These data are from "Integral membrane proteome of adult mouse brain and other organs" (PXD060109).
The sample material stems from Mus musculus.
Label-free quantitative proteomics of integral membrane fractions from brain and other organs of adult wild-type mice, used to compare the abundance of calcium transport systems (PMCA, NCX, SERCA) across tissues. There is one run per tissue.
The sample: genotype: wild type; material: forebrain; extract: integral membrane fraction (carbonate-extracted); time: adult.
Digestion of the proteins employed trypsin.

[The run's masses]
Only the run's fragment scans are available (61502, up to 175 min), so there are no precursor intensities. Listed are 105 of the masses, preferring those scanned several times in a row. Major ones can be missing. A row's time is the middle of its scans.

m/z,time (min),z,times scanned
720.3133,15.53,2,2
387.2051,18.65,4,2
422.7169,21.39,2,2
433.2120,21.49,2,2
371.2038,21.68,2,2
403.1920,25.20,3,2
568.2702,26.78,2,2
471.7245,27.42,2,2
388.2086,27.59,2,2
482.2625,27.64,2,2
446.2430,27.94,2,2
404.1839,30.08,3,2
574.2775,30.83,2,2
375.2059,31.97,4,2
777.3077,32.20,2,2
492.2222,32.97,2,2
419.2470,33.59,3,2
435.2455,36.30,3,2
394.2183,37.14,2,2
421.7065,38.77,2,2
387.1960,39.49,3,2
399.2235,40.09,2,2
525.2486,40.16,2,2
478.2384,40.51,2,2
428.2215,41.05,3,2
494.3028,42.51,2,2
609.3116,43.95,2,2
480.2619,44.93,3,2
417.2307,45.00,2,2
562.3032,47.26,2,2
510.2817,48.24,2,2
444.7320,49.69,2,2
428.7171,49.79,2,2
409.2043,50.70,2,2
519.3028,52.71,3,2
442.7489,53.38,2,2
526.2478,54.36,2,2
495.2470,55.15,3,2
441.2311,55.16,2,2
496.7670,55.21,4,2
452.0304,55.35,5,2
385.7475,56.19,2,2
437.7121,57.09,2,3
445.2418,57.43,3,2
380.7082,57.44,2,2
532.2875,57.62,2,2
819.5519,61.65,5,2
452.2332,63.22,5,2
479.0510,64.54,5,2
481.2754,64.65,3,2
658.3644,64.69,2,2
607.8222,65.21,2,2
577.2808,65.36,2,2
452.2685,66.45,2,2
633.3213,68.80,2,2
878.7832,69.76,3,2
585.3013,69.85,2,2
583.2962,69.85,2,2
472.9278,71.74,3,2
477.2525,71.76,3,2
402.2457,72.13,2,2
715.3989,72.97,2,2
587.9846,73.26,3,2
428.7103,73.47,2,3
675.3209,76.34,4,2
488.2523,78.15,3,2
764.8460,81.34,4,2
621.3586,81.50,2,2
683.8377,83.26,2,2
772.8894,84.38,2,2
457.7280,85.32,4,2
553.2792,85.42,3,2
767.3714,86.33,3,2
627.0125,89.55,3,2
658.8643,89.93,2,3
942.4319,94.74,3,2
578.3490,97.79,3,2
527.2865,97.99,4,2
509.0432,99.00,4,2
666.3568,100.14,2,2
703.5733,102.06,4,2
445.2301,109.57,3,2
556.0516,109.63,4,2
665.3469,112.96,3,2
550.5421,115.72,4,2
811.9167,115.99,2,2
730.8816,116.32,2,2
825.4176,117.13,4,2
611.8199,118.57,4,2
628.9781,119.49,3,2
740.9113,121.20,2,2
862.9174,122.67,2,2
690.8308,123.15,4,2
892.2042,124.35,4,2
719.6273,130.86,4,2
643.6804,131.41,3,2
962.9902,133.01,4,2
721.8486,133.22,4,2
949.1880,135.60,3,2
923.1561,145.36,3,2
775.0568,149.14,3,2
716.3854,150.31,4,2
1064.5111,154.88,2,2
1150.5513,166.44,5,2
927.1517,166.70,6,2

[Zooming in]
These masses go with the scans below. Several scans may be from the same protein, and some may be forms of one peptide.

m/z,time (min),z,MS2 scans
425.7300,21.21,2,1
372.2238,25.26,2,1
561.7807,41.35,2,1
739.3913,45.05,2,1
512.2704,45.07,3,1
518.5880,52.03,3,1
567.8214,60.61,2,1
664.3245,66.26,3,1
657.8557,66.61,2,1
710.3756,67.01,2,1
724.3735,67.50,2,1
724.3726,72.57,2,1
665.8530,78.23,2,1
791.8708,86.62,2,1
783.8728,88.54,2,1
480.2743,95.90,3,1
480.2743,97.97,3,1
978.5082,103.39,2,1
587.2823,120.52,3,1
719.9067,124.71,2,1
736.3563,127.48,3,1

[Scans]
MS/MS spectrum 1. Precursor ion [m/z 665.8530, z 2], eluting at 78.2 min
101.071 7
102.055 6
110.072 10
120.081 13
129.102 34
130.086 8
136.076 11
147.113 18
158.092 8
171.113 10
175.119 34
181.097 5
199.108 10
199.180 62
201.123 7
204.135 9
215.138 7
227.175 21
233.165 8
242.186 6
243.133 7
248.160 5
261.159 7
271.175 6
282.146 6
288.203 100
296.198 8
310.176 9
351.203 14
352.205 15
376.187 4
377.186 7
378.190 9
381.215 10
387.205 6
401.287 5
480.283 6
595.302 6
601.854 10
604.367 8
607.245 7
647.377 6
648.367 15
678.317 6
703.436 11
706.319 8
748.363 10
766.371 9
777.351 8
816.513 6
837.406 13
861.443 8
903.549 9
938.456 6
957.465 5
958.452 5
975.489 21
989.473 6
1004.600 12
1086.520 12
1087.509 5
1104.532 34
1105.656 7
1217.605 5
Assignment: IIENLH[Oxidation]DVAYK (prob. 90%)
Peak annotations:
101.071 7 ?
102.055 6 Imm-E
110.072 10 Imm-H
120.081 13 ?
129.102 34 y1-H2O
130.086 8 y1-NH3
136.076 11 Imm-Y
147.113 18 y1
158.092 8 ?
171.113 10 ?
175.119 34 ?
181.097 5 ?
199.108 10 ?
199.180 62 a2
201.123 7 ?
204.135 9 ?
215.138 7 ?
227.175 21 b2
233.165 8 ?
242.186 6 ?
243.133 7 ?
248.160 5 ?
261.159 7 ?
271.175 6 ?
282.146 6 ?
288.203 100 ?
296.198 8 ?
310.176 9 y2
351.203 14 ?
352.205 15 ?
376.187 4 ?
377.186 7 ?
378.190 9 ?
381.215 10 y3
387.205 6 ?
401.287 5 ?
480.283 6 y4
595.302 6 y5
601.854 10 ?
604.367 8 ?
607.245 7 ?
647.377 6 ?
648.367 15 ?
678.317 6 ?
703.436 11 ?
706.319 8 ?
748.363 10 y6
766.371 9 ?
777.351 8 ?
816.513 6 ?
837.406 13 ?
861.443 8 y7
903.549 9 ?
938.456 6 ?
957.465 5 ?
958.452 5 y8-NH3
975.489 21 y8
989.473 6 ?
1004.600 12 ?
1086.520 12 y9-H2O
1087.509 5 y9-NH3
1104.532 34 y9
1105.656 7 ?
1217.605 5 y10

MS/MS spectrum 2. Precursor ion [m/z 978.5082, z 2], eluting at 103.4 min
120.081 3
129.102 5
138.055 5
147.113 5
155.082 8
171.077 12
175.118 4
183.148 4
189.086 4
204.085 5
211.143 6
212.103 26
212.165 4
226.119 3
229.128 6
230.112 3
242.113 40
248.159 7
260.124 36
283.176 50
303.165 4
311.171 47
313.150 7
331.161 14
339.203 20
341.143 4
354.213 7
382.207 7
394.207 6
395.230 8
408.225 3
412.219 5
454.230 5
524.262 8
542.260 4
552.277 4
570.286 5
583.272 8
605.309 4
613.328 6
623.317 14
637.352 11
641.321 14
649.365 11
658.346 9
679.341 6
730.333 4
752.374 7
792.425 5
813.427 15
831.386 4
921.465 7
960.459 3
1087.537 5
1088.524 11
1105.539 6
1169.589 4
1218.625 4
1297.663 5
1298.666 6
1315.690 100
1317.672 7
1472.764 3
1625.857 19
Assignment: TSAAPGGVPLQPQDLEFTK (prob. 99%)
Peak annotations:
120.081 3 Imm-F
129.102 5 y1-H2O
138.055 5 ?
147.113 5 y1
155.082 8 int(PG)
171.077 12 b2-H2O
175.118 4 ?
183.148 4 int(PL-CO)
189.086 4 b2
204.085 5 ?
211.143 6 int(PL)
212.103 26 int(PGG)
212.165 4 ?
226.119 3 int(QP)
229.128 6 ?
230.112 3 int(SAA)
242.113 40 b3-H2O
248.159 7 y2
260.124 36 b3
283.176 50 ?
303.165 4 a4
311.171 47 int(PGGV)
313.150 7 b4-H2O
331.161 14 b4
339.203 20 int(PLQ)
341.143 4 int(PQD)
354.213 7 ?
382.207 7 ?
394.207 6 ?
395.230 8 y3
408.225 3 int(PGGVP)
412.219 5 ?
454.230 5 int(PQDL)
524.262 8 y4
542.260 4 b7
552.277 4 ?
570.286 5 ?
583.272 8 int(PQDLE)
605.309 4 ?
613.328 6 a8
623.317 14 b8-H2O
637.352 11 y5
641.321 14 b8
649.365 11 ?
658.346 9 y11²⁺
679.341 6 int(PLQPQD)
730.333 4 int(PQDLEF)
752.374 7 y6
792.425 5 ?
813.427 15 y15²⁺
831.386 4 ?
921.465 7 ?
960.459 3 y8-NH3
1087.537 5 y9-H2O
1088.524 11 y9-NH3
1105.539 6 y9
1169.589 4 ?
1218.625 4 y10
1297.663 5 y11-H2O
1298.666 6 y11-NH3
1315.690 100 y11
1317.672 7 ?
1472.764 3 ?
1625.857 19 y15

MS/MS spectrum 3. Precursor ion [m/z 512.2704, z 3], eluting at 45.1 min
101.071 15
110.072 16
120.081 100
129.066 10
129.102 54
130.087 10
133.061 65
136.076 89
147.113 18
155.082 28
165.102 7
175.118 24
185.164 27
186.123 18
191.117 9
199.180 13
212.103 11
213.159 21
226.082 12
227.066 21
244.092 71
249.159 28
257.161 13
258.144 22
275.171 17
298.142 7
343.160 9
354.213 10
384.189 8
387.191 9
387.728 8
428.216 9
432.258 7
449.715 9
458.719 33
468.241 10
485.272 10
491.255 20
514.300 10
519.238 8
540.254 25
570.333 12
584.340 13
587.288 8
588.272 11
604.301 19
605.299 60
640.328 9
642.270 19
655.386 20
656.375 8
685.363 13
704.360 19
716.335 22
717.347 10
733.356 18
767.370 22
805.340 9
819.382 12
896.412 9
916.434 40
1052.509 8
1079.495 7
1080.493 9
Assignment: [Carbamidomethyl]-IDKAVAFQNSQTR (prob. 25%); IDK[Carbamidomethyl]AVAFQNSQTR (prob. 20%); ID[Carbamidomethyl]KAVAFQNSQTR (prob. 20%)
These differ only in where the modification sits.
Peak annotations for the first candidate:
101.071 15 Imm-Q
110.072 16 ?
120.081 100 Imm-F
129.066 10 ?
129.102 54 ?
130.087 10 ?
133.061 65 ?
136.076 89 ?
147.113 18 ?
155.082 28 ?
165.102 7 ?
175.118 24 y1
185.164 27 ?
186.123 18 ?
191.117 9 ?
199.180 13 ?
212.103 11 ?
213.159 21 ?
226.082 12 ?
227.066 21 ?
244.092 71 ?
249.159 28 ?
257.161 13 ?
258.144 22 a2
275.171 17 ?
298.142 7 ?
343.160 9 ?
354.213 10 ?
384.189 8 ?
387.191 9 ?
387.728 8 ?
428.216 9 ?
432.258 7 ?
449.715 9 ?
458.719 33 ?
468.241 10 b4-NH3
485.272 10 b4
491.255 20 y4
514.300 10 ?
519.238 8 ?
540.254 25 ?
570.333 12 ?
584.340 13 b5
587.288 8 y5-H2O
588.272 11 y5-NH3
604.301 19 ?
605.299 60 y5
640.328 9 ?
642.270 19 ?
655.386 20 ?
656.375 8 ?
685.363 13 ?
704.360 19 ?
716.335 22 y6-NH3
717.347 10 ?
733.356 18 y6
767.370 22 ?
805.340 9 ?
819.382 12 ?
896.412 9 ?
916.434 40 ?
1052.509 8 ?
1079.495 7 ?
1080.493 9 ?

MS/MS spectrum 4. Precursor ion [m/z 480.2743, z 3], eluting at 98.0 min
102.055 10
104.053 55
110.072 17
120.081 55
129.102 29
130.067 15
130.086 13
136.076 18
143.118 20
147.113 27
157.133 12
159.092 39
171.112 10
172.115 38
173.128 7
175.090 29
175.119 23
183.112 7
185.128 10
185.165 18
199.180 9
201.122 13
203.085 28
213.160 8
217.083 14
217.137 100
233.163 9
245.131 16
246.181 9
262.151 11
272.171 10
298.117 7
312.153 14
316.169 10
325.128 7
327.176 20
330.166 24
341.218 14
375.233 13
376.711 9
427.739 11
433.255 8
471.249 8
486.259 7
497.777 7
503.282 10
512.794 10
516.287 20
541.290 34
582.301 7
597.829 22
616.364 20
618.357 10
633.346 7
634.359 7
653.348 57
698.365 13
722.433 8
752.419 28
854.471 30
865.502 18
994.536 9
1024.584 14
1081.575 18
Assignment: MALVGLGVS[Formyl]HSVLK (prob. 20%); MALVGLGVSHS[Formyl]VLK (prob. 20%)
These differ only in where the modification sits.
Peak annotations for the first candidate:
102.055 10 ?
104.053 55 Imm-M
110.072 17 Imm-H
120.081 55 ?
129.102 29 y1-H2O
130.067 15 ?
130.086 13 y1-NH3
136.076 18 ?
143.118 20 ?
147.113 27 y1
157.133 12 ?
159.092 39 ?
171.112 10 ?
172.115 38 ?
173.128 7 ?
175.090 29 a2
175.119 23 ?
183.112 7 ?
185.128 10 ?
185.165 18 ?
199.180 9 ?
201.122 13 ?
203.085 28 b2
213.160 8 ?
217.083 14 ?
217.137 100 ?
233.163 9 ?
245.131 16 ?
246.181 9 ?
262.151 11 ?
272.171 10 ?
298.117 7 ?
312.153 14 ?
316.169 10 b3
325.128 7 ?
327.176 20 ?
330.166 24 ?
341.218 14 int(ALVG)
375.233 13 ?
376.711 9 ?
427.739 11 y8²⁺
433.255 8 ?
471.249 8 ?
486.259 7 ?
497.777 7 ?
503.282 10 ?
512.794 10 y10²⁺
516.287 20 ?
541.290 34 ?
582.301 7 ?
597.829 22 ?
616.364 20 ?
618.357 10 ?
633.346 7 ?
634.359 7 ?
653.348 57 ?
698.365 13 ?
722.433 8 ?
752.419 28 ?
854.471 30 y8
865.502 18 ?
994.536 9 ?
1024.584 14 y10
1081.575 18 ?

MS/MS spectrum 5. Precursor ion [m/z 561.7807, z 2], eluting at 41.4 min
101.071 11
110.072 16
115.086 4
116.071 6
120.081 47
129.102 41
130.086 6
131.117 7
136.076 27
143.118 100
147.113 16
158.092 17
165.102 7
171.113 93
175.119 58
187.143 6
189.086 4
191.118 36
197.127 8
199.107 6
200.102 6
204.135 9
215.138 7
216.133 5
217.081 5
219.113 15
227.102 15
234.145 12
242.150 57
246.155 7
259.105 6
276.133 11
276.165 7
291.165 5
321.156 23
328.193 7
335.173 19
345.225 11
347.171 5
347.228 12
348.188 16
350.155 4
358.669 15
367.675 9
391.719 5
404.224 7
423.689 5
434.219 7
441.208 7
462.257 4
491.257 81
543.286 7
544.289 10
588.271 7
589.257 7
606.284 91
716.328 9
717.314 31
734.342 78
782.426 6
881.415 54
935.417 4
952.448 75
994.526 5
Assignment: AVAFQN[Deamidated]SQTR (prob. 99%)
Peak annotations:
101.071 11 Imm-Q
110.072 16 ?
115.086 4 ?
116.071 6 ?
120.081 47 Imm-F
129.102 41 ?
130.086 6 ?
131.117 7 ?
136.076 27 ?
143.118 100 a2
147.113 16 ?
158.092 17 y1-NH3
165.102 7 ?
171.113 93 b2
175.119 58 y1
187.143 6 ?
189.086 4 ?
191.118 36 int(AF-CO)
197.127 8 ?
199.107 6 ?
200.102 6 ?
204.135 9 ?
215.138 7 ?
216.133 5 ?
217.081 5 ?
219.113 15 int(AF)
227.102 15 ?
234.145 12 ?
242.150 57 b3
246.155 7 ?
259.105 6 ?
276.133 11 int(FQ)
276.165 7 y2
291.165 5 ?
321.156 23 ?
328.193 7 ?
335.173 19 ?
345.225 11 ?
347.171 5 int(AFQ)
347.228 12 ?
348.188 16 ?
350.155 4 ?
358.669 15 y6-H2O²⁺
367.675 9 y6²⁺
391.719 5 ?
404.224 7 y3
423.689 5 ?
434.219 7 ?
441.208 7 y7²⁺
462.257 4 ?
491.257 81 y4
543.286 7 ?
544.289 10 ?
588.271 7 y5-H2O
589.257 7 y5-NH3
606.284 91 y5
716.328 9 y6-H2O
717.314 31 y6-NH3
734.342 78 y6
782.426 6 ?
881.415 54 y7
935.417 4 y8-NH3
952.448 75 y8
994.526 5 ?

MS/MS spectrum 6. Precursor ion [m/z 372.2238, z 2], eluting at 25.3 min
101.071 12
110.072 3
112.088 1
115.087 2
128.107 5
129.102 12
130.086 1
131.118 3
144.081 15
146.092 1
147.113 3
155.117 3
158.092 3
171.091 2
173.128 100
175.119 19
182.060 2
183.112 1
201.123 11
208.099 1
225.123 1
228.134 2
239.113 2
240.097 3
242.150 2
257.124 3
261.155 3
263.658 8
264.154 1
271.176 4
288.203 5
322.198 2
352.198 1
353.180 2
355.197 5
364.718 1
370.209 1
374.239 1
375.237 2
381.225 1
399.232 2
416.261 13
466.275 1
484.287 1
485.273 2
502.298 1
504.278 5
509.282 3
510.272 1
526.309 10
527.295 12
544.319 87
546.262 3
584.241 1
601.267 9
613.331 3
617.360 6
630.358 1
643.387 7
Assignment: AAVQLNK (prob. 90%)
Peak annotations:
101.071 12 Imm-Q
110.072 3 ?
112.088 1 ?
115.087 2 a2
128.107 5 ?
129.102 12 y1-H2O
130.086 1 y1-NH3
131.118 3 ?
144.081 15 ?
146.092 1 ?
147.113 3 y1
155.117 3 ?
158.092 3 ?
171.091 2 ?
173.128 100 ?
175.119 19 ?
182.060 2 ?
183.112 1 ?
201.123 11 ?
208.099 1 ?
225.123 1 ?
228.134 2 ?
239.113 2 ?
240.097 3 ?
242.150 2 b3
257.124 3 ?
261.155 3 y2
263.658 8 ?
264.154 1 ?
271.176 4 ?
288.203 5 ?
322.198 2 ?
352.198 1 b4-H2O
353.180 2 b4-NH3
355.197 5 ?
364.718 1 ?
370.209 1 b4
374.239 1 y3
375.237 2 ?
381.225 1 ?
399.232 2 ?
416.261 13 ?
466.275 1 ?
484.287 1 y4-H2O
485.273 2 y4-NH3
502.298 1 y4
504.278 5 ?
509.282 3 ?
510.272 1 ?
526.309 10 ?
527.295 12 ?
544.319 87 ?
546.262 3 ?
584.241 1 ?
601.267 9 ?
613.331 3 ?
617.360 6 ?
630.358 1 ?
643.387 7 ?

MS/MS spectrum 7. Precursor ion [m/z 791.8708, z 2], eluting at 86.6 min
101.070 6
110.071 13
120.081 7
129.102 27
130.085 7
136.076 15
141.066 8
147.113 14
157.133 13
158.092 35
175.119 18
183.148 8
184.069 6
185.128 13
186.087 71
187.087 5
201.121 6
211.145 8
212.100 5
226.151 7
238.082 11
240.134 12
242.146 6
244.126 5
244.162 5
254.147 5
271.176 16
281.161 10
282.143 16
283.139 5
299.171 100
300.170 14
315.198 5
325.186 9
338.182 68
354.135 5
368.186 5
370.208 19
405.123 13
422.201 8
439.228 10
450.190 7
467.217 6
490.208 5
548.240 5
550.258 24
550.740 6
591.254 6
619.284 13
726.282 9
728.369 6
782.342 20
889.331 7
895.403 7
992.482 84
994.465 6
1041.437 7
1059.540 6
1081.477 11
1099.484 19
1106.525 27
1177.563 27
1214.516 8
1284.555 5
Assignment: NALANPLYC[Carbamidomethyl]P[Oxidation]DYR (prob. 45%); NALANP[Oxidation]LYC[Carbamidomethyl]PDYR (prob. 25%)
These differ only in where the modification sits.
Peak annotations for the first candidate:
101.070 6 ?
110.071 13 ?
120.081 7 ?
129.102 27 ?
130.085 7 ?
136.076 15 Imm-Y
141.066 8 ?
147.113 14 ?
157.133 13 int(AL-CO)
158.092 35 a2
175.119 18 y1
183.148 8 int(PL-CO)
184.069 6 ?
185.128 13 int(AL)
186.087 71 b2
187.087 5 ?
201.121 6 ?
211.145 8 int(PL)
212.100 5 ?
226.151 7 ?
238.082 11 ?
240.134 12 ?
242.146 6 ?
244.126 5 ?
244.162 5 ?
254.147 5 ?
271.176 16 a3
281.161 10 b3-H2O
282.143 16 b3-NH3
283.139 5 int(ANP)
299.171 100 b3
300.170 14 ?
315.198 5 ?
325.186 9 int(NPL)
338.182 68 y2
354.135 5 ?
368.186 5 ?
370.208 19 b4
405.123 13 ?
422.201 8 ?
439.228 10 ?
450.190 7 ?
467.217 6 ?
490.208 5 ?
548.240 5 y4-H2O
550.258 24 ?
550.740 6 ?
591.254 6 ?
619.284 13 ?
726.282 9 y5
728.369 6 ?
782.342 20 ?
889.331 7 ?
895.403 7 ?
992.482 84 ?
994.465 6 ?
1041.437 7 ?
1059.540 6 ?
1081.477 11 y8-H2O
1099.484 19 y8
1106.525 27 ?
1177.563 27 ?
1214.516 8 ?
1284.555 5 y10

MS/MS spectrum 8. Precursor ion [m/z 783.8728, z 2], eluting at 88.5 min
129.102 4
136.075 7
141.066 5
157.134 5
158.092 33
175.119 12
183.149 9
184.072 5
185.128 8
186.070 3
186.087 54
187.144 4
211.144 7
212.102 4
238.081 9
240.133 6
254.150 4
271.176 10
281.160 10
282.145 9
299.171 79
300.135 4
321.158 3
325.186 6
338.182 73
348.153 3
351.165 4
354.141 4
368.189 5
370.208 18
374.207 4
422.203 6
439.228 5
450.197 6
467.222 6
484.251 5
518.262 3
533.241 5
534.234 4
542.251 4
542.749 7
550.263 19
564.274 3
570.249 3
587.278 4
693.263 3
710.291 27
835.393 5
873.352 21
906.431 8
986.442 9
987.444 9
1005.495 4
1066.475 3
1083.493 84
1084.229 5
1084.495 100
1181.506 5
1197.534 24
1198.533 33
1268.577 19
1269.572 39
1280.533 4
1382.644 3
Assignment: NALANPLYC[Carbamidomethyl]PDYR (prob. 99%)
Peak annotations:
129.102 4 ?
136.075 7 Imm-Y
141.066 5 ?
157.134 5 int(AL-CO)
158.092 33 a2
175.119 12 y1
183.149 9 int(PL-CO)
184.072 5 ?
185.128 8 int(AL)
186.070 3 ?
186.087 54 b2
187.144 4 ?
211.144 7 int(PL)
212.102 4 int(NP)
238.081 9 ?
240.133 6 ?
254.150 4 ?
271.176 10 a3
281.160 10 b3-H2O
282.145 9 b3-NH3
299.171 79 b3
300.135 4 ?
321.158 3 y2-NH3
325.186 6 int(NPL)
338.182 73 y2
348.153 3 ?
351.165 4 ?
354.141 4 ?
368.189 5 ?
370.208 18 b4
374.207 4 int(PLY)
422.203 6 ?
439.228 5 ?
450.197 6 ?
467.222 6 b5-NH3
484.251 5 b5
518.262 3 ?
533.241 5 ?
534.234 4 int(PLYC[Carbamidomethyl])
542.251 4 y8²⁺
542.749 7 ?
550.263 19 y4
564.274 3 b6-NH3
570.249 3 ?
587.278 4 ?
693.263 3 y5-NH3
710.291 27 y5
835.393 5 ?
873.352 21 y6
906.431 8 ?
986.442 9 y7
987.444 9 y7 iso1
1005.495 4 ?
1066.475 3 y8-NH3
1083.493 84 y8
1084.229 5 ?
1084.495 100 y8 iso1
1181.506 5 ?
1197.534 24 y9
1198.533 33 y9 iso1
1268.577 19 y10
1269.572 39 ?
1280.533 4 ?
1382.644 3 ?

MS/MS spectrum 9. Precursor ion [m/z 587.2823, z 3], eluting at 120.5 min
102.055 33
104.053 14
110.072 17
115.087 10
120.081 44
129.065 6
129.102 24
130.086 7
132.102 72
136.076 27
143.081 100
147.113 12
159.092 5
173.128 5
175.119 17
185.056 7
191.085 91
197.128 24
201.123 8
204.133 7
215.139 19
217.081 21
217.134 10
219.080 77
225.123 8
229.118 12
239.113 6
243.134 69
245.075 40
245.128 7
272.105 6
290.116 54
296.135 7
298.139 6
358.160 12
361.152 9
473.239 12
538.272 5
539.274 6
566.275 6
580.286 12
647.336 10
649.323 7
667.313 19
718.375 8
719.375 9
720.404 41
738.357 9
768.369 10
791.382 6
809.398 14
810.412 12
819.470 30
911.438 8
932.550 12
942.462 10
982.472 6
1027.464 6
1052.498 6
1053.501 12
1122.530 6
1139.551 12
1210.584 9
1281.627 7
Assignment: SMAASGNLGHTPFLDEL (prob. 90%)
Peak annotations:
102.055 33 Imm-E
104.053 14 Imm-M
110.072 17 Imm-H
115.087 10 ?
120.081 44 Imm-F
129.065 6 ?
129.102 24 ?
130.086 7 ?
132.102 72 y1
136.076 27 ?
143.081 100 ?
147.113 12 ?
159.092 5 ?
173.128 5 ?
175.119 17 ?
185.056 7 ?
191.085 91 a2
197.128 24 ?
201.123 8 ?
204.133 7 ?
215.139 19 ?
217.081 21 ?
217.134 10 ?
219.080 77 b2
225.123 8 ?
229.118 12 ?
239.113 6 ?
243.134 69 y2-H2O
245.075 40 ?
245.128 7 ?
272.105 6 b3-H2O
290.116 54 b3
296.135 7 int(GHT)
298.139 6 ?
358.160 12 y3-H2O
361.152 9 b4
473.239 12 int(PFLD)
538.272 5 ?
539.274 6 ?
566.275 6 ?
580.286 12 ?
647.336 10 ?
649.323 7 ?
667.313 19 ?
718.375 8 ?
719.375 9 ?
720.404 41 ?
738.357 9 ?
768.369 10 ?
791.382 6 ?
809.398 14 ?
810.412 12 ?
819.470 30 ?
911.438 8 ?
932.550 12 ?
942.462 10 ?
982.472 6 ?
1027.464 6 b11
1052.498 6 ?
1053.501 12 ?
1122.530 6 ?
1139.551 12 ?
1210.584 9 ?
1281.627 7 ?

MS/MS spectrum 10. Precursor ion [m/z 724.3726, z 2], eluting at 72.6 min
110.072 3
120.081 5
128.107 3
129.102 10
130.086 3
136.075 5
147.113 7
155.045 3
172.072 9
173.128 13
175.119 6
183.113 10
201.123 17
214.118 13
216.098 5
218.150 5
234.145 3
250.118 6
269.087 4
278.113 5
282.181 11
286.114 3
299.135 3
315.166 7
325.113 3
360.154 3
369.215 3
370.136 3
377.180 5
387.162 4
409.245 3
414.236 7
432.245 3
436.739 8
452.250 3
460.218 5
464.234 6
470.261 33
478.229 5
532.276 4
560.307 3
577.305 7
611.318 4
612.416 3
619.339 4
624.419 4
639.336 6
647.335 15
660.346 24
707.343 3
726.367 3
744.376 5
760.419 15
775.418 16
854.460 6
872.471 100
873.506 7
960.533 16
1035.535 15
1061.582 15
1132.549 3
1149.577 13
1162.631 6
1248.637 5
Assignment: GNNTTSLLSQS[Formyl]VAK (prob. 85%)
Peak annotations:
110.072 3 ?
120.081 5 ?
128.107 3 ?
129.102 10 y1-H2O
130.086 3 y1-NH3
136.075 5 ?
147.113 7 y1
155.045 3 b2-NH3
172.072 9 b2
173.128 13 ?
175.119 6 ?
183.113 10 ?
201.123 17 y2-NH3
214.118 13 ?
216.098 5 ?
218.150 5 y2
234.145 3 ?
250.118 6 ?
269.087 4 b3-NH3
278.113 5 ?
282.181 11 ?
286.114 3 b3
299.135 3 ?
315.166 7 ?
325.113 3 ?
360.154 3 ?
369.215 3 ?
370.136 3 b4-NH3
377.180 5 ?
387.162 4 b4
409.245 3 ?
414.236 7 y4-H2O
432.245 3 y4
436.739 8 ?
452.250 3 ?
460.218 5 ?
464.234 6 ?
470.261 33 ?
478.229 5 ?
532.276 4 ?
560.307 3 y5
577.305 7 ?
611.318 4 ?
612.416 3 ?
619.339 4 ?
624.419 4 ?
639.336 6 ?
647.335 15 y6
660.346 24 ?
707.343 3 ?
726.367 3 ?
744.376 5 ?
760.419 15 y7
775.418 16 ?
854.460 6 ?
872.471 100 ?
873.506 7 y8
960.533 16 y9
1035.535 15 ?
1061.582 15 y10
1132.549 3 ?
1149.577 13 ?
1162.631 6 y11
1248.637 5 ?

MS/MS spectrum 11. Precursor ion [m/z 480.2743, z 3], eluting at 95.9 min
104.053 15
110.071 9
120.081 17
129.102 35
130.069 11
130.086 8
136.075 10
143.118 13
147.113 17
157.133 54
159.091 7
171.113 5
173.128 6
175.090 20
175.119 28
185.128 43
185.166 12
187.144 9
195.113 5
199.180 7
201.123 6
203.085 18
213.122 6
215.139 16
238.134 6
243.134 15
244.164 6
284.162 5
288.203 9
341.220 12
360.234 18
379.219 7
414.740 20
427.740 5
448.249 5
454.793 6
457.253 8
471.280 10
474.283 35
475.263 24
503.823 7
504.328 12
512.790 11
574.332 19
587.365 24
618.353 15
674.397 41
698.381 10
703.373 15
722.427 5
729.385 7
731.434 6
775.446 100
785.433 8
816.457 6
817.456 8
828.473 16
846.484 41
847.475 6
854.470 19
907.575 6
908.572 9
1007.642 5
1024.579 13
Assignment: MALVGLGVSHS[Formyl]VLK (prob. 35%)
Peak annotations:
104.053 15 Imm-M
110.071 9 Imm-H
120.081 17 ?
129.102 35 y1-H2O
130.069 11 ?
130.086 8 y1-NH3
136.075 10 ?
143.118 13 ?
147.113 17 y1
157.133 54 ?
159.091 7 ?
171.113 5 ?
173.128 6 ?
175.090 20 a2
175.119 28 ?
185.128 43 ?
185.166 12 ?
187.144 9 ?
195.113 5 ?
199.180 7 ?
201.123 6 ?
203.085 18 b2
213.122 6 ?
215.139 16 ?
238.134 6 ?
243.134 15 ?
244.164 6 ?
284.162 5 ?
288.203 9 ?
341.220 12 ?
360.234 18 ?
379.219 7 ?
414.740 20 ?
427.740 5 y8²⁺
448.249 5 ?
454.793 6 ?
457.253 8 ?
471.280 10 ?
474.283 35 ?
475.263 24 ?
503.823 7 ?
504.328 12 ?
512.790 11 y10²⁺
574.332 19 ?
587.365 24 ?
618.353 15 ?
674.397 41 ?
698.381 10 y6
703.373 15 ?
722.427 5 ?
729.385 7 ?
731.434 6 ?
775.446 100 ?
785.433 8 ?
816.457 6 ?
817.456 8 ?
828.473 16 b9
846.484 41 ?
847.475 6 ?
854.470 19 y8
907.575 6 ?
908.572 9 ?
1007.642 5 ?
1024.579 13 y10

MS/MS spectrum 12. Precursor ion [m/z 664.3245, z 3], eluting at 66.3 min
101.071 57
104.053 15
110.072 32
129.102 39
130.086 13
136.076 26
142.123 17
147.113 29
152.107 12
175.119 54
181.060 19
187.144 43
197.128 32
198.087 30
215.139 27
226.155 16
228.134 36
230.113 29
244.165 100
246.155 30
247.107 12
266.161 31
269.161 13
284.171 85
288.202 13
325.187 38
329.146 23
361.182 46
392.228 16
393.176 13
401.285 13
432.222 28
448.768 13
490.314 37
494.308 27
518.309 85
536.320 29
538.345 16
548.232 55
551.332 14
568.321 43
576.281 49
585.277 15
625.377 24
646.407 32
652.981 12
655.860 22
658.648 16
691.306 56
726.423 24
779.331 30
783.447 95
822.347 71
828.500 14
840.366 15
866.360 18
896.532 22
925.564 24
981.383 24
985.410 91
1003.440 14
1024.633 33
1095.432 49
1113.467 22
Assignment: AGSRYEDSN[Deamidated]NLGTSHLLR (prob. 65%); AGSRYEDSNN[Deamidated]LGTSHLLR (prob. 30%)
These differ only in where the modification sits.
Peak annotations for the first candidate:
101.071 57 a2
104.053 15 ?
110.072 32 Imm-H
129.102 39 ?
130.086 13 ?
136.076 26 Imm-Y
142.123 17 ?
147.113 29 ?
152.107 12 ?
175.119 54 y1
181.060 19 ?
187.144 43 ?
197.128 32 ?
198.087 30 b3-H2O
215.139 27 ?
226.155 16 ?
228.134 36 ?
230.113 29 ?
244.165 100 ?
246.155 30 ?
247.107 12 ?
266.161 31 ?
269.161 13 ?
284.171 85 ?
288.202 13 y2
325.187 38 ?
329.146 23 ?
361.182 46 ?
392.228 16 y7²⁺
393.176 13 ?
401.285 13 y3
432.222 28 ?
448.768 13 y8²⁺
490.314 37 ?
494.308 27 ?
518.309 85 ?
536.320 29 ?
538.345 16 y4
548.232 55 ?
551.332 14 ?
568.321 43 ?
576.281 49 ?
585.277 15 ?
625.377 24 y5
646.407 32 ?
652.981 12 ?
655.860 22 ?
658.648 16 prec-NH3³⁺
691.306 56 ?
726.423 24 y6
779.331 30 b7
783.447 95 y7
822.347 71 ?
828.500 14 ?
840.366 15 ?
866.360 18 b8
896.532 22 y8
925.564 24 ?
981.383 24 b9
985.410 91 ?
1003.440 14 ?
1024.633 33 ?
1095.432 49 b10
1113.467 22 ?

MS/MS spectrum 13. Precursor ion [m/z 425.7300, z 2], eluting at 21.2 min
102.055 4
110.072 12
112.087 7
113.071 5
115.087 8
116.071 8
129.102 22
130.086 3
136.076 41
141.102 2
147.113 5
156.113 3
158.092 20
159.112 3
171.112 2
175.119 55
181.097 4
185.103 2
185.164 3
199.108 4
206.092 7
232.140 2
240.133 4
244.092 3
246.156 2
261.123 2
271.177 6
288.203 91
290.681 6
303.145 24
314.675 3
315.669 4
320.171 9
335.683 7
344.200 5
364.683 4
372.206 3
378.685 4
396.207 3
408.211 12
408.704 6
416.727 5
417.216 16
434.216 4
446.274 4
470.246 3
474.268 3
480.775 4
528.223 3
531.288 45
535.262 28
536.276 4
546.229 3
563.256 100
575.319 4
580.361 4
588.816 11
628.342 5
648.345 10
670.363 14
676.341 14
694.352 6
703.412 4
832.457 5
Assignment: YRGGEIR (prob. 99%)
Peak annotations:
102.055 4 Imm-E
110.072 12 ?
112.087 7 Imm-R-NH3
113.071 5 ?
115.087 8 ?
116.071 8 ?
129.102 22 ?
130.086 3 ?
136.076 41 Imm-Y
141.102 2 ?
147.113 5 ?
156.113 3 ?
158.092 20 y1-NH3
159.112 3 ?
171.112 2 ?
175.119 55 y1
181.097 4 ?
185.103 2 ?
185.164 3 ?
199.108 4 ?
206.092 7 ?
232.140 2 ?
240.133 4 ?
244.092 3 int(GGE)
246.156 2 ?
261.123 2 ?
271.177 6 y2-NH3
288.203 91 y2
290.681 6 ?
303.145 24 b2-NH3
314.675 3 ?
315.669 4 ?
320.171 9 b2
335.683 7 y6-NH3²⁺
344.200 5 y6²⁺
364.683 4 ?
372.206 3 ?
378.685 4 ?
396.207 3 ?
408.211 12 ?
408.704 6 ?
416.727 5 prec-H2O²⁺
417.216 16 prec-NH3²⁺
434.216 4 b4
446.274 4 ?
470.246 3 ?
474.268 3 y4
480.775 4 ?
528.223 3 ?
531.288 45 y5
535.262 28 a5
536.276 4 ?
546.229 3 b5-NH3
563.256 100 b5
575.319 4 ?
580.361 4 ?
588.816 11 ?
628.342 5 ?
648.345 10 a6
670.363 14 y6-NH3
676.341 14 b6
694.352 6 ?
703.412 4 ?
832.457 5 ?

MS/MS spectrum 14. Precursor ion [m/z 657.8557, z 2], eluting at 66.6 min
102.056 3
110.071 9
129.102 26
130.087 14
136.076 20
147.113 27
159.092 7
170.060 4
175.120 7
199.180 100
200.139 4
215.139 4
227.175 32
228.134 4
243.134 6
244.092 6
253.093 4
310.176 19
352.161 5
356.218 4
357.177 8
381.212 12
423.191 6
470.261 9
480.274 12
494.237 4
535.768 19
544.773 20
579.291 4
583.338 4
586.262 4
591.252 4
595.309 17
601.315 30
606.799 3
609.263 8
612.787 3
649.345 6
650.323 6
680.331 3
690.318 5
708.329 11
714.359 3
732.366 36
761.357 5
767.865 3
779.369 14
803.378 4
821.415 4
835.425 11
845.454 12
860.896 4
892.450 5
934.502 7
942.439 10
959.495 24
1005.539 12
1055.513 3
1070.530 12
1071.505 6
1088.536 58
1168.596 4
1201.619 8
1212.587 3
Relative to scan 1, the neutral mass is about 15.99 Da lighter. The peaks in common include that scan's b2, y1, y2, y3 and y5. Moved by the same mass: scan 1's y6 to 732.366, y7 to 845.454, y8 to 959.495, y9 to 1088.536, y10 to 1201.619.
Assignment: IIENLHDVAYK (prob. 99%)
Peak annotations:
102.056 3 Imm-E
110.071 9 Imm-H
129.102 26 y1-H2O
130.087 14 y1-NH3
136.076 20 Imm-Y
147.113 27 y1
159.092 7 ?
170.060 4 ?
175.120 7 ?
199.180 100 a2
200.139 4 int(NL-CO)
215.139 4 int(IE-CO)
227.175 32 b2
228.134 4 int(NL)
243.134 6 int(IE)
244.092 6 int(EN)
253.093 4 int(HD)
310.176 19 y2
352.161 5 int(HDV)
356.218 4 b3
357.177 8 int(IEN)
381.212 12 y3
423.191 6 ?
470.261 9 b4
480.274 12 ?
494.237 4 int(ENLH)
535.768 19 y9-H2O²⁺
544.773 20 y9²⁺
579.291 4 ?
583.338 4 ?
586.262 4 ?
591.252 4 ?
595.309 17 y5
601.315 30 y10²⁺
606.799 3 ?
609.263 8 ?
612.787 3 ?
649.345 6 prec-NH3²⁺
650.323 6 ?
680.331 3 ?
690.318 5 ?
708.329 11 ?
714.359 3 y6-H2O
732.366 36 y6
761.357 5 ?
767.865 3 ?
779.369 14 ?
803.378 4 ?
821.415 4 ?
835.425 11 b7
845.454 12 y7
860.896 4 ?
892.450 5 ?
934.502 7 b8
942.439 10 ?
959.495 24 y8
1005.539 12 b9
1055.513 3 ?
1070.530 12 y9-H2O
1071.505 6 y9-NH3
1088.536 58 y9
1168.596 4 b10
1201.619 8 y10
1212.587 3 ?

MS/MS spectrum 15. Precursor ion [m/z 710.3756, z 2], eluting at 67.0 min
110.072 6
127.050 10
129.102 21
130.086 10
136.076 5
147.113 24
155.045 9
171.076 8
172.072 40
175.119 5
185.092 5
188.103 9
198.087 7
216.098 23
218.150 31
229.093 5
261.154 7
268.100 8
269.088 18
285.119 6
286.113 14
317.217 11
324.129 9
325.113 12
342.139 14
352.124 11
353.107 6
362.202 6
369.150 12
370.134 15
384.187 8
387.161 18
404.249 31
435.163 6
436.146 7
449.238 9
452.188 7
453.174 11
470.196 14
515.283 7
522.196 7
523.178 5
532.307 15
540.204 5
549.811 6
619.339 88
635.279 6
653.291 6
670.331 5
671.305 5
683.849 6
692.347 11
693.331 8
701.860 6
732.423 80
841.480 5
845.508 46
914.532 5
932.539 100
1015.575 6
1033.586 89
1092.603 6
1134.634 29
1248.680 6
Compared with scan 10, this peptide measures about 27.99 Da lighter. The peaks in common include that scan's b2, b3, b4, y1 and y2. Moved by the same mass: that scan's y4 to 404.249, y5 to 532.307, y6 to 619.339, y7 to 732.423, y8 to 845.508.
Assignment: GNNTTSLLSQSVAK (prob. 99%)
Peak annotations:
110.072 6 ?
127.050 10 ?
129.102 21 y1-H2O
130.086 10 y1-NH3
136.076 5 ?
147.113 24 y1
155.045 9 b2-NH3
171.076 8 ?
172.072 40 b2
175.119 5 ?
185.092 5 ?
188.103 9 int(NT-CO)
198.087 7 int(NT-H2O)
216.098 23 int(NT)
218.150 31 y2
229.093 5 int(NN)
261.154 7 ?
268.100 8 b3-H2O
269.088 18 b3-NH3
285.119 6 ?
286.113 14 b3
317.217 11 y3
324.129 9 ?
325.113 12 ?
342.139 14 ?
352.124 11 ?
353.107 6 ?
362.202 6 ?
369.150 12 b4-H2O
370.134 15 b4-NH3
384.187 8 ?
387.161 18 b4
404.249 31 y4
435.163 6 ?
436.146 7 ?
449.238 9 ?
452.188 7 ?
453.174 11 ?
470.196 14 b5-H2O
515.283 7 y5-NH3
522.196 7 ?
523.178 5 ?
532.307 15 y5
540.204 5 ?
549.811 6 ?
619.339 88 y6
635.279 6 ?
653.291 6 ?
670.331 5 ?
671.305 5 b7-NH3
683.849 6 ?
692.347 11 ?
693.331 8 ?
701.860 6 prec-NH3²⁺
732.423 80 y7
841.480 5 ?
845.508 46 y8
914.532 5 y9-H2O
932.539 100 y9
1015.575 6 y10-H2O
1033.586 89 y10
1092.603 6 ?
1134.634 29 y11
1248.680 6 y12

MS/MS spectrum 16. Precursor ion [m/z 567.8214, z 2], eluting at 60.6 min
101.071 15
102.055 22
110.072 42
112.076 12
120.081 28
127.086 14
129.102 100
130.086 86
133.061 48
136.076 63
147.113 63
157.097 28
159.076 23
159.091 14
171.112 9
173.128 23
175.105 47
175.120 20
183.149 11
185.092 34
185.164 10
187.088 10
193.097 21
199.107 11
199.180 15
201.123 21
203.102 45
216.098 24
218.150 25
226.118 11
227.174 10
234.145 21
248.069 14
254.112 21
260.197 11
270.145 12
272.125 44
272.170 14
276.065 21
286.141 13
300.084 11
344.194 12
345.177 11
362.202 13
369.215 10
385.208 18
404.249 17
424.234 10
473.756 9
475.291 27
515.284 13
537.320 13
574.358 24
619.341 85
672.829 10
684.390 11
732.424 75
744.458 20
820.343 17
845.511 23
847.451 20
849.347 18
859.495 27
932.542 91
Relative to scan 15, the neutral mass is about 285.11 Da lighter. Shared peaks include that scan's y1, y2, y4, y6, y7, y8 and y9.
Assignment: TTSLLSQSVAK (prob. 99%)
Peak annotations:
101.071 15 Imm-Q
102.055 22 ?
110.072 42 ?
112.076 12 ?
120.081 28 ?
127.086 14 ?
129.102 100 y1-H2O
130.086 86 y1-NH3
133.061 48 ?
136.076 63 ?
147.113 63 y1
157.097 28 ?
159.076 23 ?
159.091 14 ?
171.112 9 int(VA)
173.128 23 ?
175.105 47 a2
175.120 20 ?
183.149 11 ?
185.092 34 b2-H2O
185.164 10 ?
187.088 10 ?
193.097 21 ?
199.107 11 ?
199.180 15 int(LL-CO)
201.123 21 y2-NH3
203.102 45 b2
216.098 24 int(SQ)
218.150 25 y2
226.118 11 ?
227.174 10 int(LL)
234.145 21 ?
248.069 14 ?
254.112 21 ?
260.197 11 ?
270.145 12 ?
272.125 44 b3-H2O
272.170 14 ?
276.065 21 ?
286.141 13 ?
300.084 11 ?
344.194 12 ?
345.177 11 ?
362.202 13 ?
369.215 10 ?
385.208 18 b4-H2O
404.249 17 y4
424.234 10 ?
473.756 9 ?
475.291 27 ?
515.284 13 y5-NH3
537.320 13 ?
574.358 24 ?
619.341 85 y6
672.829 10 ?
684.390 11 ?
732.424 75 y7
744.458 20 ?
820.343 17 ?
845.511 23 y8
847.451 20 ?
849.347 18 ?
859.495 27 ?
932.542 91 y9

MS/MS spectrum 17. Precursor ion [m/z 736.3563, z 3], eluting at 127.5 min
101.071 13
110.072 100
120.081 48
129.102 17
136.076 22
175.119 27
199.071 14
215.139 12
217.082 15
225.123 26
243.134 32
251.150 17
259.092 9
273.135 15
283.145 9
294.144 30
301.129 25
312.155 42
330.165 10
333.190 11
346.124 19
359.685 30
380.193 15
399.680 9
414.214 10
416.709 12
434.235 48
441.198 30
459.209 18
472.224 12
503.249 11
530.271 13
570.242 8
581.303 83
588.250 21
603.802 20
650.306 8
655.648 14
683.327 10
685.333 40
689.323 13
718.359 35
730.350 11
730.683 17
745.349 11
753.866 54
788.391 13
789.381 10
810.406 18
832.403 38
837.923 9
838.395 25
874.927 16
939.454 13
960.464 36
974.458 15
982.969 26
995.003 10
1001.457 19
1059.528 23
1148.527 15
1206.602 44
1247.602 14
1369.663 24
Assignment: [Formyl]-ITSEELHYFVQNHFTSAR (prob. 80%); IT[Formyl]SEELHYFVQNHFTSAR (prob. 10%)
These differ only in where the modification sits.
Peak annotations for the first candidate:
101.071 13 Imm-Q
110.072 100 Imm-H
120.081 48 Imm-F
129.102 17 ?
136.076 22 Imm-Y
175.119 27 y1
199.071 14 int(SE-H2O)
215.139 12 a2
217.082 15 int(SE)
225.123 26 b2-H2O
243.134 32 b2
251.150 17 int(LH)
259.092 9 int(EE)
273.135 15 int(HY-CO)
283.145 9 ?
294.144 30 ?
301.129 25 int(HY)
312.155 42 b3-H2O
330.165 10 b3
333.190 11 y3
346.124 19 int(SEE)
359.685 30 y6²⁺
380.193 15 int(ELH)
399.680 9 ?
414.214 10 int(LHY)
416.709 12 y7²⁺
434.235 48 y4
441.198 30 b4-H2O
459.209 18 b4
472.224 12 y8-NH3²⁺
503.249 11 ?
530.271 13 y9²⁺
570.242 8 b5-H2O
581.303 83 y5
588.250 21 b5
603.802 20 y10²⁺
650.306 8 ?
655.648 14 y16³⁺
683.327 10 b6-H2O
685.333 40 y11²⁺
689.323 13 ?
718.359 35 y6
730.350 11 prec-H2O³⁺
730.683 17 prec-NH3³⁺
745.349 11 b12²⁺
753.866 54 y12²⁺
788.391 13 ?
789.381 10 ?
810.406 18 y13²⁺
832.403 38 y7
837.923 9 ?
838.395 25 b7
874.927 16 y14²⁺
939.454 13 y15²⁺
960.464 36 y8
974.458 15 y16-NH3²⁺
982.969 26 y16²⁺
995.003 10 ?
1001.457 19 b8
1059.528 23 y9
1148.527 15 b9
1206.602 44 y10
1247.602 14 b10
1369.663 24 y11

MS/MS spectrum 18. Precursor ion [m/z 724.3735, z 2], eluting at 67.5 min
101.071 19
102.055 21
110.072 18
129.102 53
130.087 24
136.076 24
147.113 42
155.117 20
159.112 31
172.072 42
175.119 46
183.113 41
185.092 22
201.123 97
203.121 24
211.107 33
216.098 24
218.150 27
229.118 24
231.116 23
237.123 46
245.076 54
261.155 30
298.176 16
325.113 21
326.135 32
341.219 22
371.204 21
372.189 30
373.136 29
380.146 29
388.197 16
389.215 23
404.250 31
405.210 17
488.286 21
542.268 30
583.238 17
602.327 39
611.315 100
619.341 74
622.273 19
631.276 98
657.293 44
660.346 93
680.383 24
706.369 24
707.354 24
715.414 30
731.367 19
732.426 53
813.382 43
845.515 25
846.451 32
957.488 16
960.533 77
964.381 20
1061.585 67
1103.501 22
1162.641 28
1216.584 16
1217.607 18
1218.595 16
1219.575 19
The same precursor as scan 10, but 5 min earlier. A modification may sit on another residue here, which would move the fragments between the two sites. Recurring here: that scan's b2, y1, y2, y9, y10 and y11.
Assignment: GNNTTS[Formyl]LLSQSVAK (prob. 90%)
Peak annotations:
101.071 19 Imm-Q
102.055 21 ?
110.072 18 ?
129.102 53 y1-H2O
130.087 24 y1-NH3
136.076 24 ?
147.113 42 y1
155.117 20 ?
159.112 31 ?
172.072 42 b2
175.119 46 ?
183.113 41 ?
185.092 22 ?
201.123 97 y2-NH3
203.121 24 ?
211.107 33 ?
216.098 24 ?
218.150 27 y2
229.118 24 ?
231.116 23 ?
237.123 46 ?
245.076 54 ?
261.155 30 ?
298.176 16 ?
325.113 21 ?
326.135 32 ?
341.219 22 ?
371.204 21 ?
372.189 30 ?
373.136 29 ?
380.146 29 ?
388.197 16 ?
389.215 23 ?
404.250 31 y4
405.210 17 ?
488.286 21 ?
542.268 30 ?
583.238 17 ?
602.327 39 ?
611.315 100 ?
619.341 74 y6
622.273 19 ?
631.276 98 ?
657.293 44 ?
660.346 93 ?
680.383 24 ?
706.369 24 ?
707.354 24 ?
715.414 30 ?
731.367 19 ?
732.426 53 y7
813.382 43 ?
845.515 25 y8
846.451 32 ?
957.488 16 ?
960.533 77 y9
964.381 20 ?
1061.585 67 y10
1103.501 22 ?
1162.641 28 y11
1216.584 16 ?
1217.607 18 ?
1218.595 16 ?
1219.575 19 ?

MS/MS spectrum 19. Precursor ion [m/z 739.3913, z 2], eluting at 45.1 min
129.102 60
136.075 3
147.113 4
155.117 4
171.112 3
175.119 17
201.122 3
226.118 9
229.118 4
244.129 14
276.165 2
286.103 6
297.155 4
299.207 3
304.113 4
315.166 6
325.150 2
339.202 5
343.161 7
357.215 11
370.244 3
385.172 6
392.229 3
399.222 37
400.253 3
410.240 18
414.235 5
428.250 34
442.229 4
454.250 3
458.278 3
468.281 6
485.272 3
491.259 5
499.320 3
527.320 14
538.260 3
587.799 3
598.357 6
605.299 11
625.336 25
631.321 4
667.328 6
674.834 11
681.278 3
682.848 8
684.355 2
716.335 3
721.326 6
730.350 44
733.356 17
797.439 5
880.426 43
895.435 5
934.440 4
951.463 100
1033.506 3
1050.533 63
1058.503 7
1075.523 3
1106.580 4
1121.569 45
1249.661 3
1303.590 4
Compared with scan 5, this peptide measures about 355.22 Da heavier. The peaks in common include that scan's y1, y2 and y4.
Assignment: IDKAVAFQNSQTR (prob. 99%)
Peak annotations:
129.102 60 ?
136.075 3 ?
147.113 4 ?
155.117 4 ?
171.112 3 int(AV)
175.119 17 y1
201.122 3 a2
226.118 9 ?
229.118 4 b2
244.129 14 int(DK)
276.165 2 y2
286.103 6 ?
297.155 4 ?
299.207 3 int(KAV)
304.113 4 ?
315.166 6 int(DKA)
325.150 2 ?
339.202 5 b3-H2O
343.161 7 ?
357.215 11 b3
370.244 3 int(KAVA)
385.172 6 ?
392.229 3 ?
399.222 37 ?
400.253 3 a4
410.240 18 b4-H2O
414.235 5 int(DKAV)
428.250 34 b4
442.229 4 ?
454.250 3 ?
458.278 3 ?
468.281 6 ?
485.272 3 ?
491.259 5 y4
499.320 3 a5
527.320 14 b5
538.260 3 ?
587.799 3 ?
598.357 6 b6
605.299 11 y5
625.336 25 y11²⁺
631.321 4 ?
667.328 6 ?
674.834 11 ?
681.278 3 ?
682.848 8 y12²⁺
684.355 2 ?
716.335 3 y6-NH3
721.326 6 ?
730.350 44 ?
733.356 17 y6
797.439 5 ?
880.426 43 y7
895.435 5 ?
934.440 4 y8-NH3
951.463 100 y8
1033.506 3 y9-NH3
1050.533 63 y9
1058.503 7 ?
1075.523 3 ?
1106.580 4 ?
1121.569 45 y10
1249.661 3 y11
1303.590 4 ?

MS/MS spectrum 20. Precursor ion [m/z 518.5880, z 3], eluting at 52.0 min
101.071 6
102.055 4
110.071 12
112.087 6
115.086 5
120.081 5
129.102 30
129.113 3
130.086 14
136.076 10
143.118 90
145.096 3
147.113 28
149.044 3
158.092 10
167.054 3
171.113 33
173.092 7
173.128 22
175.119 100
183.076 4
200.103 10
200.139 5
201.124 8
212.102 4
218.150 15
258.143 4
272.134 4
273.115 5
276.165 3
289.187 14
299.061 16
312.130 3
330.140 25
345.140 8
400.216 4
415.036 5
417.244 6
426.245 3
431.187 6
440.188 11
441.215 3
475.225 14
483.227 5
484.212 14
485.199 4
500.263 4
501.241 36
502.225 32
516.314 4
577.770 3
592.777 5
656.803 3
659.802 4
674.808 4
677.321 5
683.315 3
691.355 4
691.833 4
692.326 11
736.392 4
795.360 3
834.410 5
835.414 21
Assignment: AVAQGNLSSADVQAAK and an aluminium ion in place of three protons (+23.958 Da), position not fixed by the fragments (prob. 90%)
Peak annotations:
101.071 6 Imm-Q
102.055 4 ?
110.071 12 ?
112.087 6 ?
115.086 5 ?
120.081 5 ?
129.102 30 y1-H2O
129.113 3 ?
130.086 14 y1-NH3
136.076 10 ?
143.118 90 a2
145.096 3 y3²⁺
147.113 28 y1
149.044 3 ?
158.092 10 ?
167.054 3 ?
171.113 33 b2
173.092 7 ?
173.128 22 ?
175.119 100 ?
183.076 4 ?
200.103 10 ?
200.139 5 y2-H2O
201.124 8 y2-NH3
212.102 4 ?
218.150 15 y2
258.143 4 ?
272.134 4 ?
273.115 5 ?
276.165 3 ?
289.187 14 y3
299.061 16 ?
312.130 3 ?
330.140 25 ?
345.140 8 ?
400.216 4 y4-NH3
415.036 5 ?
417.244 6 y4
426.245 3 ?
431.187 6 ?
440.188 11 ?
441.215 3 ?
475.225 14 ?
483.227 5 ?
484.212 14 ?
485.199 4 ?
500.263 4 ?
501.241 36 ?
502.225 32 ?
516.314 4 y5
577.770 3 ?
592.777 5 y12²⁺
656.803 3 y13²⁺
659.802 4 ?
674.808 4 ?
677.321 5 ?
683.315 3 y14-H2O²⁺
691.355 4 ?
691.833 4 ?
692.326 11 y14²⁺
736.392 4 ?
795.360 3 y8-H2O
834.410 5 ?
835.414 21 ?

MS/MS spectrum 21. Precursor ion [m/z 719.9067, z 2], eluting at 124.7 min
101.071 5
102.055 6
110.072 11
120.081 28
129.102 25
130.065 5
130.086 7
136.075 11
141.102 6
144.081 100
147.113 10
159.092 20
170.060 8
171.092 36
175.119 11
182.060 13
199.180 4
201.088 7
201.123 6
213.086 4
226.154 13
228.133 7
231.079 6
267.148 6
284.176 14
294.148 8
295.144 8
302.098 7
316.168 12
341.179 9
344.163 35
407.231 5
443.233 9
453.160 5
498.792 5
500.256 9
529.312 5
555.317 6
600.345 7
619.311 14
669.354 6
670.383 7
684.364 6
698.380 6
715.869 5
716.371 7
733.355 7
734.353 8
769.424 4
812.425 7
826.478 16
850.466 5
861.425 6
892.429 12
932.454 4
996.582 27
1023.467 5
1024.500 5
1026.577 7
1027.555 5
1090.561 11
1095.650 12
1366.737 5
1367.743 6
Assignment: [Formyl]-MALVGLGVSHSVLK (prob. 85%)
Peak annotations:
101.071 5 ?
102.055 6 ?
110.072 11 Imm-H
120.081 28 ?
129.102 25 y1-H2O
130.065 5 ?
130.086 7 y1-NH3
136.075 11 ?
141.102 6 ?
144.081 100 ?
147.113 10 y1
159.092 20 ?
170.060 8 ?
171.092 36 ?
175.119 11 ?
182.060 13 ?
199.180 4 ?
201.088 7 ?
201.123 6 ?
213.086 4 ?
226.154 13 ?
228.133 7 int(GLG)
231.079 6 b2
267.148 6 ?
284.176 14 ?
294.148 8 ?
295.144 8 ?
302.098 7 ?
316.168 12 a3
341.179 9 ?
344.163 35 b3
407.231 5 ?
443.233 9 b4
453.160 5 ?
498.792 5 y10²⁺
500.256 9 b5
529.312 5 ?
555.317 6 ?
600.345 7 ?
619.311 14 ?
669.354 6 ?
670.383 7 y6
684.364 6 ?
698.380 6 ?
715.869 5 ?
716.371 7 ?
733.355 7 ?
734.353 8 ?
769.424 4 b8
812.425 7 ?
826.478 16 y8
850.466 5 ?
861.425 6 ?
892.429 12 ?
932.454 4 ?
996.582 27 y10
1023.467 5 ?
1024.500 5 ?
1026.577 7 ?
1027.555 5 ?
1090.561 11 ?
1095.650 12 y11
1366.737 5 ?
1367.743 6 ?

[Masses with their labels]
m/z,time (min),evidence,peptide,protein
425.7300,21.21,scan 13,YRGGEIR,Uqcrc2
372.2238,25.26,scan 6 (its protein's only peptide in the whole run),AAVQLNK,Asb14 (rests on one peptide)
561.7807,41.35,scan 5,AVAFQN[Deamidated]SQTR,Uqcrc2
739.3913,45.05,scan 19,IDKAVAFQNSQTR,Uqcrc2
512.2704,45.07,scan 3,[Carbamidomethyl]-IDKAVAFQNSQTR (only a guess),"Uqcrc2, if the peptide is right"
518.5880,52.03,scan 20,"AVAQGNLSSADVQAAK plus an aluminium ion in place of three protons (+23.958 Da), site not determined",Uqcrc2
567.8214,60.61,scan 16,TTSLLSQSVAK,Uqcrc2
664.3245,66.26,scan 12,AGSRYEDSN[Deamidated]NLGTSHLLR (site uncertain),Uqcrc2
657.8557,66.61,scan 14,IIENLHDVAYK,Uqcrc2
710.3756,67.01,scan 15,GNNTTSLLSQSVAK,Uqcrc2
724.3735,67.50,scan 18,GNNTTS[Formyl]LLSQSVAK,Uqcrc2
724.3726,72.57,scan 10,GNNTTSLLSQS[Formyl]VAK,Uqcrc2
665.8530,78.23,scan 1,IIENLH[Oxidation]DVAYK,Uqcrc2
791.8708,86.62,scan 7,NALANPLYC[Carbamidomethyl]P[Oxidation]DYR (only a guess),"Uqcrc2, if the peptide is right"
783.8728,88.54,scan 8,NALANPLYC[Carbamidomethyl]PDYR,Uqcrc2
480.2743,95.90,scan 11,MALVGLGVSHS[Formyl]VLK (only a guess),"Uqcrc2, if the peptide is right"
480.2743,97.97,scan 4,MALVGLGVS[Formyl]HSVLK (only a guess),"Uqcrc2, if the peptide is right"
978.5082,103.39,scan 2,TSAAPGGVPLQPQDLEFTK,Uqcrc2
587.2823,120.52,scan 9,SMAASGNLGHTPFLDEL,Uqcrc2
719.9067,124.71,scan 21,[Formyl]-MALVGLGVSHSVLK,Uqcrc2
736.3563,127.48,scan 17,[Formyl]-ITSEELHYFVQNHFTSAR (site uncertain),Uqcrc2

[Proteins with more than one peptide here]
- Scans 1, 2, 5, 8, 9, 10, 12, 13, 14, 15, 16, 17, 18, 19, 20 and 21: 13 peptides of Cytochrome b-c1 complex subunit 2, mitochondrial (Uqcrc2, Q9DB77). These scans cover residues 24-42, 67-84, 160-196, 200-231, 253-259, 302-315, 360-375 and 437-453 of its 453 residues. Scans 3, 4, 7 and 11 may belong here too.